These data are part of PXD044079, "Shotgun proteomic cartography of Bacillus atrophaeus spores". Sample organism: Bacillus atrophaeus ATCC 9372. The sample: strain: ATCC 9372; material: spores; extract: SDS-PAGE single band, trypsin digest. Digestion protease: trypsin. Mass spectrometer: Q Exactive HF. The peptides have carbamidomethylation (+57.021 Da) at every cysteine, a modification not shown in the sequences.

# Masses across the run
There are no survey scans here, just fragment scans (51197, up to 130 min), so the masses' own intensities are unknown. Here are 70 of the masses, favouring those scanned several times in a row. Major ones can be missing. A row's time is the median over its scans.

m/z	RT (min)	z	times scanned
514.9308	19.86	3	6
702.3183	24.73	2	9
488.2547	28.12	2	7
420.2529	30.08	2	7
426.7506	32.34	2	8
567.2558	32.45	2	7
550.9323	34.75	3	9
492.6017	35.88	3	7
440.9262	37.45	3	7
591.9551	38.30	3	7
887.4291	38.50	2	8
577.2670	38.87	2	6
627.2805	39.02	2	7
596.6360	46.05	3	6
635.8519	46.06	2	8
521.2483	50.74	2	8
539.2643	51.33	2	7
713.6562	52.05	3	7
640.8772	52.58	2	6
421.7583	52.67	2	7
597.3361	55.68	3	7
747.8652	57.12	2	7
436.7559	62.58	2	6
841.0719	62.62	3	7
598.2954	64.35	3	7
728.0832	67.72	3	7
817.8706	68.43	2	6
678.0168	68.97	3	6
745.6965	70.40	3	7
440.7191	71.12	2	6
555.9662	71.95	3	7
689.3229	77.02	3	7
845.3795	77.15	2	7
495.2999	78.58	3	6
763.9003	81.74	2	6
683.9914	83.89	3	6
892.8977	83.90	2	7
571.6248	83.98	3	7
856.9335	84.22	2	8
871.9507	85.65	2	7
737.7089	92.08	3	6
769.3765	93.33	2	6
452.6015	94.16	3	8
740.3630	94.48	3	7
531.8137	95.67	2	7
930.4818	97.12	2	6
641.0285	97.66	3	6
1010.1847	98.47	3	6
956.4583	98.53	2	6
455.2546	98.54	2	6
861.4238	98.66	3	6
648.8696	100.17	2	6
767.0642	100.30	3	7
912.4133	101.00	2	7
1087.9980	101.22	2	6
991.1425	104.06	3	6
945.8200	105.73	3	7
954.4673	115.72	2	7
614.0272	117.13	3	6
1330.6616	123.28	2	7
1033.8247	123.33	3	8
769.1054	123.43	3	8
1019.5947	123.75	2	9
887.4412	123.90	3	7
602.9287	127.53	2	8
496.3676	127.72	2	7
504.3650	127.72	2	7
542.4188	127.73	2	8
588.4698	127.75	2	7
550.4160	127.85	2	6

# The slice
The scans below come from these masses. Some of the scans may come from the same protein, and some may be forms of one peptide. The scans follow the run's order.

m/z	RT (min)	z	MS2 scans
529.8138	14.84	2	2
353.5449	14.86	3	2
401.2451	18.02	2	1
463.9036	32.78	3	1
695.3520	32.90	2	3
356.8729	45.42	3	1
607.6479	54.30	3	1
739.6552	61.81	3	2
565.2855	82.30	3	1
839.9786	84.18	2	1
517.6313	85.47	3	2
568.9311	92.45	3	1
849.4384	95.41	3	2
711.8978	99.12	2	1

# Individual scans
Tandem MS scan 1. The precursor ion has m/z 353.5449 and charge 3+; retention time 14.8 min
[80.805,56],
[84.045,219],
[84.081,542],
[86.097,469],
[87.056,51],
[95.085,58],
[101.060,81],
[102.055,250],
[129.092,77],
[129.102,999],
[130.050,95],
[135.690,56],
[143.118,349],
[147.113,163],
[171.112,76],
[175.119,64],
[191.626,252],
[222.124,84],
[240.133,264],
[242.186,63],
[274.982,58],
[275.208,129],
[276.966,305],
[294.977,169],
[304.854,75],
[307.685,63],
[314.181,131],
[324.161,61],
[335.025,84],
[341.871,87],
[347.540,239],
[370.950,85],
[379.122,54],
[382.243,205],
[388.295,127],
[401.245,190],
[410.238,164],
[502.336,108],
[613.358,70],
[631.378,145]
Peptide matches: {"EKGIENLKK": "99%"}
From: ATP-dependent 6-phosphofructokinase (pfkA, A0ABM5LZW5)
Ions assigned:
| m/z | ion |
|---|---|
| 84.045 | imm(E-H2O) |
| 84.081 | imm(K-NH3) |
| 86.097 | imm(L/I) |
| 87.056 | imm(N) |
| 102.055 | a1 |
| 129.102 | y1-H2O |
| 147.113 | y1 |
| 240.133 | b2-H2O |
| 275.208 | y2 |
| 347.540 | p-H2O^3 |
| 388.295 | y3 |
| 401.245 | y7^2 |
| 410.238 | b4-H2O |
| 502.336 | y4 |
| 631.378 | y5 |

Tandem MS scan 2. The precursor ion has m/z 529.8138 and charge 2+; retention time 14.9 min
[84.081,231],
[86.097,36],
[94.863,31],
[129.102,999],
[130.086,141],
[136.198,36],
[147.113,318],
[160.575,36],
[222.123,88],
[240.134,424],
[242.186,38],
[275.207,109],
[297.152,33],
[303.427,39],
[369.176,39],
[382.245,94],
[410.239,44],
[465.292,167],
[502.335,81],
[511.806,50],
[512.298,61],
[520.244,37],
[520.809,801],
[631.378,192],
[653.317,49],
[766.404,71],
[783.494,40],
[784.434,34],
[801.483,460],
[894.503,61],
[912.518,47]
The same neutral mass as scan 1, at another charge and at about the same time. Recurring here: scan 1's y1, y2, y4 and y5.
Peptide matches: {"EKGIENLKK": "99%"}
From: ATP-dependent 6-phosphofructokinase (pfkA, A0ABM5LZW5)
Ions assigned:
| m/z | ion |
|---|---|
| 84.081 | imm(K-NH3) |
| 86.097 | imm(L/I) |
| 129.102 | y1-H2O |
| 130.086 | y1-NH3 |
| 147.113 | y1 |
| 240.134 | b2-H2O |
| 242.186 | int. LK |
| 275.207 | y2 |
| 297.152 | b3-H2O |
| 410.239 | b4-H2O |
| 465.292 | y8^2 |
| 502.335 | y4 |
| 520.809 | p-H2O^2 |
| 631.378 | y5 |
| 766.404 | b7-H2O |
| 801.483 | y7 |
| 894.503 | b8-H2O |
| 912.518 | b8 |

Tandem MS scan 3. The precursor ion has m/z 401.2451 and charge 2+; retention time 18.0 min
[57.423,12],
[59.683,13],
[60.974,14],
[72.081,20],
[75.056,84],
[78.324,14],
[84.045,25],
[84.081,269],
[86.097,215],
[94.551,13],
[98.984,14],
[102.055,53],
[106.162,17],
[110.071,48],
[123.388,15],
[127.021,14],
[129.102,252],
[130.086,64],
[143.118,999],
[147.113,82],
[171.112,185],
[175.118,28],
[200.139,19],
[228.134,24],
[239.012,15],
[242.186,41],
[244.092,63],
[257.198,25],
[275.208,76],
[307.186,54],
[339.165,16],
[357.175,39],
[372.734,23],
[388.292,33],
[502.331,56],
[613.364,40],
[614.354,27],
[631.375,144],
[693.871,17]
Against scan 1, the neutral mass is about 257.14 Da lighter. The peaks in common include that scan's y1, y2, y3, y4 and y5.
Peptide matches: {"GIENLKK": "99%"}
From: ATP-dependent 6-phosphofructokinase (pfkA, A0ABM5LZW5)
Ions assigned:
| m/z | ion |
|---|---|
| 84.045 | imm(E-H2O) |
| 84.081 | imm(K-NH3) |
| 86.097 | imm(L/I) |
| 102.055 | imm(E) |
| 129.102 | y1-H2O |
| 130.086 | y1-NH3 |
| 143.118 | a2 |
| 147.113 | y1 |
| 171.112 | b2 |
| 200.139 | int. NL-CO |
| 228.134 | int. NL |
| 242.186 | int. LK |
| 244.092 | int. EN |
| 257.198 | y2-H2O |
| 275.208 | y2 |
| 307.186 | y5-H2O^2 |
| 339.165 | int. IEN-H2O |
| 357.175 | int. IEN |
| 372.734 | y6^2 |
| 388.292 | y3 |
| 502.331 | y4 |
| 613.364 | y5-H2O |
| 614.354 | y5-NH3 |
| 631.375 | y5 |

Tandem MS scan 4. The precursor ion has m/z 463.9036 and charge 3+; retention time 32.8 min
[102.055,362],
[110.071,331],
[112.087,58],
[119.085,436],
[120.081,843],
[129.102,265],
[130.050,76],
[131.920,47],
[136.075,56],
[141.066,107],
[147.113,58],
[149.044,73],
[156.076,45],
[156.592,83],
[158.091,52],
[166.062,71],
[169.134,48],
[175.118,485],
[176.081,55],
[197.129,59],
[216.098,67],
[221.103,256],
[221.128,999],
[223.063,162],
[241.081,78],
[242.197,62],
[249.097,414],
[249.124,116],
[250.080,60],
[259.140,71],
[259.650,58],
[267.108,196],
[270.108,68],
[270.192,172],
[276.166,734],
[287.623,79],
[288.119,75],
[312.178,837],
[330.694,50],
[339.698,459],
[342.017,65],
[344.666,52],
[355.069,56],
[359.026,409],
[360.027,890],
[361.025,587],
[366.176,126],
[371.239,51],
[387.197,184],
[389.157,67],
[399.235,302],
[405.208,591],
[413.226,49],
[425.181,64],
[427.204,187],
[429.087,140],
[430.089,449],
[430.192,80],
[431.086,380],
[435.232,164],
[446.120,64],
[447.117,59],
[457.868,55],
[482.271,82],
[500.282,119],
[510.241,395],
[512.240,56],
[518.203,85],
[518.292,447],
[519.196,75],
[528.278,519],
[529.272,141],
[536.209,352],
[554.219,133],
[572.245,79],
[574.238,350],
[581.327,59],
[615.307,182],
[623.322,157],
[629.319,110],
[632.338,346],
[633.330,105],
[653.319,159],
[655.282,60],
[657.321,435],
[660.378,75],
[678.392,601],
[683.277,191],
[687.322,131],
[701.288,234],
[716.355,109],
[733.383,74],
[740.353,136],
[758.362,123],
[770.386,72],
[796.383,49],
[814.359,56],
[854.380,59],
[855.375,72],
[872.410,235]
Peptide matches: {"RIEEETNLETR": "99%"}
From: ATP-dependent 6-phosphofructokinase (pfkA, A0ABM5LZW5)
Ions assigned:
| m/z | ion |
|---|---|
| 102.055 | imm(E) |
| 112.087 | imm(R-NH3) |
| 158.091 | y1-NH3 |
| 175.118 | y1 |
| 242.197 | a2 |
| 259.140 | y2-NH3 |
| 259.650 | y4^2 |
| 270.192 | b2 |
| 276.166 | y2 |
| 371.239 | a3 |
| 387.197 | y3-H2O |
| 399.235 | b3 |
| 405.208 | y3 |
| 500.282 | y4-H2O |
| 518.292 | y4 |
| 528.278 | b4 |
| 615.307 | y5-NH3 |
| 632.338 | y5 |
| 657.321 | b5 |
| 716.355 | y6-NH3 |
| 733.383 | y6 |
| 740.353 | b6-H2O |
| 758.362 | b6 |
| 855.375 | b7-NH3 |
| 872.410 | b7 |
Probable co-eluting peptide: EHGTEFLM[+15.9949]DHR, charge 3, m/z 463.21; its peaks: b2 267.108, y2 312.178, y3 427.204, b5 554.219, y4 574.238, y5 687.322, b6 701.288

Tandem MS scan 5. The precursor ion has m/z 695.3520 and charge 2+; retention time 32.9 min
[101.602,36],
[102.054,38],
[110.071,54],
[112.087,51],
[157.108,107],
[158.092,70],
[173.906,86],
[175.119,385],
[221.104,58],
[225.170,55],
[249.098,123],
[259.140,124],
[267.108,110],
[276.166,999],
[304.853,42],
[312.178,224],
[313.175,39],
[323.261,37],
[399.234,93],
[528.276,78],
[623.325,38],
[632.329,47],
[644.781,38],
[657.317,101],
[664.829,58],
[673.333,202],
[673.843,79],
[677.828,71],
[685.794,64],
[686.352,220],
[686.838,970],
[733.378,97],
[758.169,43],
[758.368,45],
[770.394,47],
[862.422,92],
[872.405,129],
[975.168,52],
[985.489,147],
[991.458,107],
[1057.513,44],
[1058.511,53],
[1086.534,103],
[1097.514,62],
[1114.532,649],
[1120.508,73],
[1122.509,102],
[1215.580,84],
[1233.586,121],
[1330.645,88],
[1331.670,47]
Same neutral mass as scan 4, in a different charge state and at about the same time. Shared peaks include scan 4's b4, b5, b6, b7, y1, y2, y5 and y6.
Peptide matches: {"RIEEETNLETR": "99%"}
From: ATP-dependent 6-phosphofructokinase (pfkA, A0ABM5LZW5)
Ions assigned:
| m/z | ion |
|---|---|
| 102.054 | imm(E) |
| 112.087 | imm(R-NH3) |
| 157.108 | y1-H2O |
| 158.092 | y1-NH3 |
| 175.119 | y1 |
| 259.140 | y2-NH3 |
| 276.166 | y2 |
| 399.234 | b3 |
| 528.276 | b4 |
| 632.329 | y5 |
| 657.317 | b5 |
| 686.838 | p-NH3^2 |
| 733.378 | y6 |
| 758.368 | b6 |
| 862.422 | y7 |
| 872.405 | b7 |
| 985.489 | b8 |
| 991.458 | y8 |
| 1086.534 | a9 |
| 1097.514 | b9-NH3 |
| 1114.532 | b9 |
| 1120.508 | y9 |
| 1215.580 | b10 |
| 1233.586 | y10 |

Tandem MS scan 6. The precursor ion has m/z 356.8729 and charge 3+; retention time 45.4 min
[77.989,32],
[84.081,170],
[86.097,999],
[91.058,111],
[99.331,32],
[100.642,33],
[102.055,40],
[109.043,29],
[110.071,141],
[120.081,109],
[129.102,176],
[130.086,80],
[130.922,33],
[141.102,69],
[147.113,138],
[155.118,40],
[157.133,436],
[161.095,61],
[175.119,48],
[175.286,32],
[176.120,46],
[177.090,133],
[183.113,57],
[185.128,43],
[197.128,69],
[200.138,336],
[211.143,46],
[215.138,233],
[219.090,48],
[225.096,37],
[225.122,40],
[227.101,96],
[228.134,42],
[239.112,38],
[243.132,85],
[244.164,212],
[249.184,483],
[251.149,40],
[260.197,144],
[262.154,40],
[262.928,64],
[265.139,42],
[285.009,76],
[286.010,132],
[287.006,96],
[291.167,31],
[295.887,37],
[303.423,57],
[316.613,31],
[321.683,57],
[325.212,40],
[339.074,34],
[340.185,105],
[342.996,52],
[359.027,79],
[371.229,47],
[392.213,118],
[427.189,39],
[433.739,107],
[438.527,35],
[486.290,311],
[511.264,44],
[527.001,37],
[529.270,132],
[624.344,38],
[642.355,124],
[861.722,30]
Peptide matches: {"ALEILHTSGK": "99%"}
From: tRNA dimethylallyltransferase (miaA, A0ABN3ZA88)
Ions assigned:
| m/z | ion |
|---|---|
| 84.081 | imm(K-NH3) |
| 86.097 | imm(L/I) |
| 102.055 | imm(E) |
| 110.071 | imm(H) |
| 129.102 | y1-H2O |
| 130.086 | y1-NH3 |
| 147.113 | y1 |
| 157.133 | a2 |
| 185.128 | b2 |
| 265.139 | y5^2 |
| 291.167 | y3 |
| 321.683 | y6^2 |
| 392.213 | y4 |
| 433.739 | y8-H2O^2 |
| 511.264 | y5-H2O |
| 529.270 | y5 |
| 624.344 | y6-H2O |
| 642.355 | y6 |

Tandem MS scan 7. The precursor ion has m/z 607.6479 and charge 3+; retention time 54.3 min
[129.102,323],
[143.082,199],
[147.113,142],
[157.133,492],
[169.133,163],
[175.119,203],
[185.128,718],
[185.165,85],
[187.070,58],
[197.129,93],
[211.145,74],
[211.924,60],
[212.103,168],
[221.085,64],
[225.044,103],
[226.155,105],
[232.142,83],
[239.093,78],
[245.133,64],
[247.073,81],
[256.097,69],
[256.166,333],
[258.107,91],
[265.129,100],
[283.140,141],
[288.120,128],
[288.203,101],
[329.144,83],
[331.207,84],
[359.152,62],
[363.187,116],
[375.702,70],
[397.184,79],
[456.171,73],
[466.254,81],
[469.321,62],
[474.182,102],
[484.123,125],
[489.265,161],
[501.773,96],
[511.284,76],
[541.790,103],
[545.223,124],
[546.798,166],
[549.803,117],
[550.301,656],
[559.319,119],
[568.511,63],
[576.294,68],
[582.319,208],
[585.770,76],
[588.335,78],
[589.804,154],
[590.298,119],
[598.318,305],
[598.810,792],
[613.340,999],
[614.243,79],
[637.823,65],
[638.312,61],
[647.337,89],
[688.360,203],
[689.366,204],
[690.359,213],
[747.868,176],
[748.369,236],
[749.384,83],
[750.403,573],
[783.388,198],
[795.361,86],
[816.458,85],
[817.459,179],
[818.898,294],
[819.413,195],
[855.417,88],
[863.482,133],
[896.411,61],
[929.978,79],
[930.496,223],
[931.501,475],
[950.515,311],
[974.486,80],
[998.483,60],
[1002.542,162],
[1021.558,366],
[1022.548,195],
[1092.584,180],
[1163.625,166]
Peptide matches: {"LAAADSEAAASIHPNNIR": "99%"}
From: tRNA dimethylallyltransferase (miaA, A0ABN3ZA88)
Ions assigned:
| m/z | ion |
|---|---|
| 157.133 | a2 |
| 175.119 | y1 |
| 185.128 | b2 |
| 256.166 | b3 |
| 258.107 | int. AAD |
| 288.120 | int. SEA |
| 288.203 | y2 |
| 329.144 | int. AAAD |
| 375.702 | y6^2 |
| 511.284 | y9^2 |
| 546.798 | y10^2 |
| 582.319 | y11^2 |
| 613.340 | y5 |
| 690.359 | y13^2 |
| 747.868 | y14^2 |
| 748.369 | y14^2 isotope |
| 750.403 | y6 |
| 783.388 | y15^2 |
| 818.898 | y16^2 |
| 863.482 | y7 |
| 950.515 | y8 |
| 1021.558 | y9 |
| 1092.584 | y10 |
| 1163.625 | y11 |

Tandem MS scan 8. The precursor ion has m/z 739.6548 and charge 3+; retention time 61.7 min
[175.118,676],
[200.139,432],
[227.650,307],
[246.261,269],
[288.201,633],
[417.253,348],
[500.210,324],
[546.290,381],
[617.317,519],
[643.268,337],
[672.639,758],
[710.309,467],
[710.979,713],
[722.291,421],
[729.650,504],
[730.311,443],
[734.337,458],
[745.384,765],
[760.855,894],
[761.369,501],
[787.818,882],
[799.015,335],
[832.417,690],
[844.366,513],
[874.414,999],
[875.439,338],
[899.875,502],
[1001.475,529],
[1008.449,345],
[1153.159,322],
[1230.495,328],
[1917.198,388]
Peptide matches: unassigned

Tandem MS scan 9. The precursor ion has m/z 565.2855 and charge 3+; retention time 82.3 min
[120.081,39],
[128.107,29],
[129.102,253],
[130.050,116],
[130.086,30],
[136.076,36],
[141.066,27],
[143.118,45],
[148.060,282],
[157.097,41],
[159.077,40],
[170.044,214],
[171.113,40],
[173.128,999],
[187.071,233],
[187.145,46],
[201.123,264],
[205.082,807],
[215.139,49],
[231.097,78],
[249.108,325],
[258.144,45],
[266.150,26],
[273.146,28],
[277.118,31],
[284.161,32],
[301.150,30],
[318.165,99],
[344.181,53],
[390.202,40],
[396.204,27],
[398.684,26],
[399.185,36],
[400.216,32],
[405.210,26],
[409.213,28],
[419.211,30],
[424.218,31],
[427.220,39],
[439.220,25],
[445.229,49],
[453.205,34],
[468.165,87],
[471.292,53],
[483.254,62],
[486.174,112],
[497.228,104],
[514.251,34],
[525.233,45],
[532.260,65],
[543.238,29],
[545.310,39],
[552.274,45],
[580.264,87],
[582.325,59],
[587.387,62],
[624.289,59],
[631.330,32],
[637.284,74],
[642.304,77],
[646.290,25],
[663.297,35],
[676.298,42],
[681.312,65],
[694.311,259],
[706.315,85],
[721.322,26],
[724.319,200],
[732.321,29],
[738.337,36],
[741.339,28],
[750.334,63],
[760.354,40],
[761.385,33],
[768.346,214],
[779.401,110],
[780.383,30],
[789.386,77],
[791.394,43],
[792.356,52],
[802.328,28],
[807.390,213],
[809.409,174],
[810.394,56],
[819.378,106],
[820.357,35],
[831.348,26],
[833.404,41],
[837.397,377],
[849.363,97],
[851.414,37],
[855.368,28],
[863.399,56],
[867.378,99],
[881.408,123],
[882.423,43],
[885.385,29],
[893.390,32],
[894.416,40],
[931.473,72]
Peptide matches: {"EFKEKFGHVSGSWR": "35%"}
From: YhbA (BATR1942_02050, A0ABN3Z6K7), if the peptide is right
Ions assigned:
| m/z | ion |
|---|---|
| 120.081 | imm(F) |
| 277.118 | b2 |
| 396.204 | b6-H2O^2 |
| 405.210 | b3 |
| 791.394 | b6-H2O |
| 809.409 | b6 |
| 810.394 | y7-H2O |

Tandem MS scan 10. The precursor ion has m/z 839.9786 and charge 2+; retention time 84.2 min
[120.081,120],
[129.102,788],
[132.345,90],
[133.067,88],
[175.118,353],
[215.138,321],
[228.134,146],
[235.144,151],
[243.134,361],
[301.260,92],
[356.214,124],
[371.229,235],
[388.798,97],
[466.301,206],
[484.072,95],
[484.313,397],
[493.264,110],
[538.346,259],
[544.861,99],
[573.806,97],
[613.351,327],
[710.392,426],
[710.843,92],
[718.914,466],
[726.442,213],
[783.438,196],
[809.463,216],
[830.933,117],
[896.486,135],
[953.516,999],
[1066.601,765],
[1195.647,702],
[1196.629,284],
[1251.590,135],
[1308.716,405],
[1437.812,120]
Peptide matches: {"IEKLELGSVGDIIHR": "99%"}
From: ATP-dependent 6-phosphofructokinase (pfkA, A0ABM5LZW5)
Ions assigned:
| m/z | ion |
|---|---|
| 175.118 | y1 |
| 215.138 | a2 |
| 243.134 | b2 |
| 371.229 | b3 |
| 466.301 | b4-H2O |
| 484.313 | b4 |
| 538.346 | y4 |
| 613.351 | b5 |
| 710.392 | y6 |
| 718.914 | y13^2 |
| 726.442 | b6 |
| 783.438 | y14^2 |
| 809.463 | y7 |
| 896.486 | y8 |
| 953.516 | y9 |
| 1066.601 | y10 |
| 1195.647 | y11 |
| 1308.716 | y12 |

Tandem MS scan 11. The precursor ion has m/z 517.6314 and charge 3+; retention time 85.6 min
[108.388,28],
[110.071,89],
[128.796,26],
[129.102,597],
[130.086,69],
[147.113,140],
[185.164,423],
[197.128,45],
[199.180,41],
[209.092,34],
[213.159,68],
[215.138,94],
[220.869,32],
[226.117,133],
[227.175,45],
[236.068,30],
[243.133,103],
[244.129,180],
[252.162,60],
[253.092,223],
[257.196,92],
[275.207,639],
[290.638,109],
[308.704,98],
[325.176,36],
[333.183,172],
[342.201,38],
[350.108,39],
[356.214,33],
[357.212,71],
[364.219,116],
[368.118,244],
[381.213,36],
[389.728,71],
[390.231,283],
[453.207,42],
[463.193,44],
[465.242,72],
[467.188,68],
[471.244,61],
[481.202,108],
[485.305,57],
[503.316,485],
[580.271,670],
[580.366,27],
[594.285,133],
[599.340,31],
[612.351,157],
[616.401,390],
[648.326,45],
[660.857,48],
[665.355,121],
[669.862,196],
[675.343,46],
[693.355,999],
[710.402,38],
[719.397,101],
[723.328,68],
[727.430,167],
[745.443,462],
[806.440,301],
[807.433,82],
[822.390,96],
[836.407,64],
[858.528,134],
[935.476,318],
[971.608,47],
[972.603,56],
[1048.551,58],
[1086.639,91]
Peptide matches: {"LVDHDIIEILDKK": "99%"}
From: ATP-dependent 6-phosphofructokinase (pfkA, A0ABM5LZW5)
Ions assigned:
| m/z | ion |
|---|---|
| 110.071 | imm(H) |
| 129.102 | y1-H2O |
| 130.086 | y1-NH3 |
| 147.113 | y1 |
| 185.164 | a2 |
| 199.180 | int. II-CO |
| 213.159 | b2 |
| 215.138 | int. IE-CO |
| 227.175 | int. II |
| 243.133 | int. IE |
| 244.129 | int. DK |
| 252.162 | y4^2 |
| 253.092 | int. DH |
| 257.196 | y2-H2O |
| 275.207 | y2 |
| 290.638 | b5^2 |
| 308.704 | y5^2 |
| 342.201 | int. DII |
| 356.214 | int. IIE |
| 357.212 | int. LDK |
| 364.219 | y6-H2O^2 |
| 368.118 | int. DHD |
| 390.231 | y3 |
| 465.242 | b4 |
| 467.188 | int. VDHD |
| 471.244 | int. DIIE |
| 481.202 | int. DHDI |
| 485.305 | y4-H2O |
| 503.316 | y4 |
| 580.271 | b5 |
| 612.351 | y10^2 |
| 616.401 | y5 |
| 660.857 | y11-H2O^2 |
| 665.355 | a6 |
| 669.862 | y11^2 |
| 675.343 | b6-H2O |
| 693.355 | b6 |
| 710.402 | y12-H2O^2 |
| 719.397 | y12^2 |
| 727.430 | y6-H2O |
| 745.443 | y6 |
| 806.440 | b7 |
| 858.528 | y7 |
| 935.476 | b8 |
| 971.608 | y8 |
| 972.603 | y8 isotope |
| 1048.551 | b9 |
| 1086.639 | y9 |

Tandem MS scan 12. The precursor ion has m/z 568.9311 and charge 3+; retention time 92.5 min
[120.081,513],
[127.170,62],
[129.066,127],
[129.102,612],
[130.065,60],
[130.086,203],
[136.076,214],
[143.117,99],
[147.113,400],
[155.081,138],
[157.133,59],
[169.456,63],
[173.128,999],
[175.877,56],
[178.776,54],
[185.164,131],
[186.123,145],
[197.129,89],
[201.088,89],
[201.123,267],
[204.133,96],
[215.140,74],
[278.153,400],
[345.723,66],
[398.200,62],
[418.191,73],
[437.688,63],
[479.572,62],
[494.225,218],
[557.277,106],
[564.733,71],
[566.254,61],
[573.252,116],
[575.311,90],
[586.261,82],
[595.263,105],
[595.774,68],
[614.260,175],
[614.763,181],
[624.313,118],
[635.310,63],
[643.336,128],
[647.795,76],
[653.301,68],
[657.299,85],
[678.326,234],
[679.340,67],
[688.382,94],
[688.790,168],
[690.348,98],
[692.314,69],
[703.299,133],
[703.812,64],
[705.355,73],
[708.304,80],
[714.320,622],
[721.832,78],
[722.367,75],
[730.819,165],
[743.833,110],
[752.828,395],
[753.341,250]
Peptide matches: unidentified

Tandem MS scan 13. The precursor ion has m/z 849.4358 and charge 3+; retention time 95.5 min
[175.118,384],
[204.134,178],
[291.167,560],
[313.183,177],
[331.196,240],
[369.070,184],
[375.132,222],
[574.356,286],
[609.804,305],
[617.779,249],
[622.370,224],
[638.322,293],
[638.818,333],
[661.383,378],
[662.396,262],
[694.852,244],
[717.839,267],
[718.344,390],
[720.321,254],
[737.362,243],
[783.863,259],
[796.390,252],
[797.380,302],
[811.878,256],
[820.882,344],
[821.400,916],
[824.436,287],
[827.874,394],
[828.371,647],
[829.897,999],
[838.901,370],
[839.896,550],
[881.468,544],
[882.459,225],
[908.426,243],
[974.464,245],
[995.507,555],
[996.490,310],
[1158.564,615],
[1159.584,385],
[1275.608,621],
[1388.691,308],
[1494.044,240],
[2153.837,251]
Peptide matches: {"KAIYHDVEVYGIYNGYSGLISGK": "90%"}
From: ATP-dependent 6-phosphofructokinase (pfkA, A0ABM5LZW5)
Ions assigned:
| m/z | ion |
|---|---|
| 204.134 | y2 |
| 291.167 | y3 |
| 331.196 | y7^2 |
| 574.356 | y6 |
| 609.804 | b10^2 |
| 638.322 | b11^2 |
| 638.818 | b11^2 isotope |
| 661.383 | y7 |
| 694.852 | b12^2 |
| 737.362 | y14-H2O^2 |
| 824.436 | y8 |
| 881.468 | y9 |
| 995.507 | y10 |
| 1158.564 | y11 |
| 1275.608 | b11 |
| 1388.691 | b12 |

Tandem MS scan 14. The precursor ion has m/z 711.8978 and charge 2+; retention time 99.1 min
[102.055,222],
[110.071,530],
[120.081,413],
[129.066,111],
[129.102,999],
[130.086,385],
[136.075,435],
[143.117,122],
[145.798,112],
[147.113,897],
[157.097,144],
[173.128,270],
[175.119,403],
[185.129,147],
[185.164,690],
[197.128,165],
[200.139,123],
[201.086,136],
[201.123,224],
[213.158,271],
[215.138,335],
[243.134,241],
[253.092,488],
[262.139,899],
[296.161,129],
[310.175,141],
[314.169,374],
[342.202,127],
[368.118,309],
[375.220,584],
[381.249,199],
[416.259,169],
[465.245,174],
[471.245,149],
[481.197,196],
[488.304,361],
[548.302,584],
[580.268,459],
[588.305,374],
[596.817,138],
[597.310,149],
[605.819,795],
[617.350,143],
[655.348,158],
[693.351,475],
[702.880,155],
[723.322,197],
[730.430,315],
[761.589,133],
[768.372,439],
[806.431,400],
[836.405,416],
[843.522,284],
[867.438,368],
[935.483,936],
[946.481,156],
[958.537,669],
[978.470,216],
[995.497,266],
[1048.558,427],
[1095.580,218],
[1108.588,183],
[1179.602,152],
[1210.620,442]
Compared with scan 11, this peptide measures about 128.09 Da lighter. Shared peaks include scan 11's b2, b4, b5, b6, b7, b8, b9 and y1. Shifted by that mass: scan 11's y3 to 262.139 (y2 here), y4 to 375.220 (y3 here), y5 to 488.304 (y4 here), y6 to 617.350 (y5 here), y7 to 730.430 (y6 here).
Peptide matches: {"LVDHDIIEILDK": "99%"}
From: ATP-dependent 6-phosphofructokinase (pfkA, A0ABM5LZW5)
Ions assigned:
| m/z | ion |
|---|---|
| 102.055 | imm(E) |
| 110.071 | imm(H) |
| 129.102 | y1-H2O |
| 130.086 | y1-NH3 |
| 147.113 | y1 |
| 185.164 | a2 |
| 213.158 | b2 |
| 215.138 | int. IE-CO |
| 243.134 | int. IE |
| 253.092 | int. DH |
| 262.139 | y2 |
| 310.175 | b3-H2O |
| 342.202 | int. DII |
| 368.118 | int. DHD |
| 375.220 | y3 |
| 465.245 | b4 |
| 471.245 | int. DIIE |
| 481.197 | int. DHDI |
| 488.304 | y4 |
| 548.302 | y9^2 |
| 580.268 | b5 |
| 596.817 | y10-H2O^2 |
| 597.310 | y10-NH3^2 |
| 605.819 | y10^2 |
| 617.350 | y5 |
| 655.348 | y11^2 |
| 693.351 | b6 |
| 702.880 | p-H2O^2 |
| 730.430 | y6 |
| 806.431 | b7 |
| 843.522 | y7 |
| 935.483 | b8 |
| 958.537 | y8 |
| 1048.558 | b9 |
| 1095.580 | y9 |
| 1210.620 | y10 |

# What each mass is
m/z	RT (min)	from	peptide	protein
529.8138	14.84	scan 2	EKGIENLKK	pfkA
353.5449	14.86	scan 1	EKGIENLKK	pfkA
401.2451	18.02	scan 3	GIENLKK	pfkA
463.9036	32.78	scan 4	RIEEETNLETR	pfkA
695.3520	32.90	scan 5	RIEEETNLETR	pfkA
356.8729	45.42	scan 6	ALEILHTSGK	miaA
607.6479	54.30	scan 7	LAAADSEAAASIHPNNIR	miaA
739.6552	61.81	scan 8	unknown	-
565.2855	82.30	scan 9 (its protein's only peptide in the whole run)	EFKEKFGHVSGSWR (only a guess)	YhbA (A0ABN3Z6K7), if the peptide is right (rests on one peptide)
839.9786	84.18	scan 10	IEKLELGSVGDIIHR	pfkA
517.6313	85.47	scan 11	LVDHDIIEILDKK	pfkA
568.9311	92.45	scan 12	unknown	-
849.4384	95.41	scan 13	KAIYHDVEVYGIYNGYSGLISGK	pfkA
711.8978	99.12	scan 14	LVDHDIIEILDK	pfkA

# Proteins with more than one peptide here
- Scans 1, 2, 3, 4, 5, 10, 11, 13 and 14: 7 peptides of ATP-dependent 6-phosphofructokinase (pfkA, A0ABM5LZW5). These scans cover residues 26-63, 83-91, 233-243 and 291-303 of its 319 residues.
- Scans 6 and 7: 2 peptides of tRNA dimethylallyltransferase (miaA, A0ABN3ZA88). These scans cover residues 146-163 and 168-177 of its 314 residues.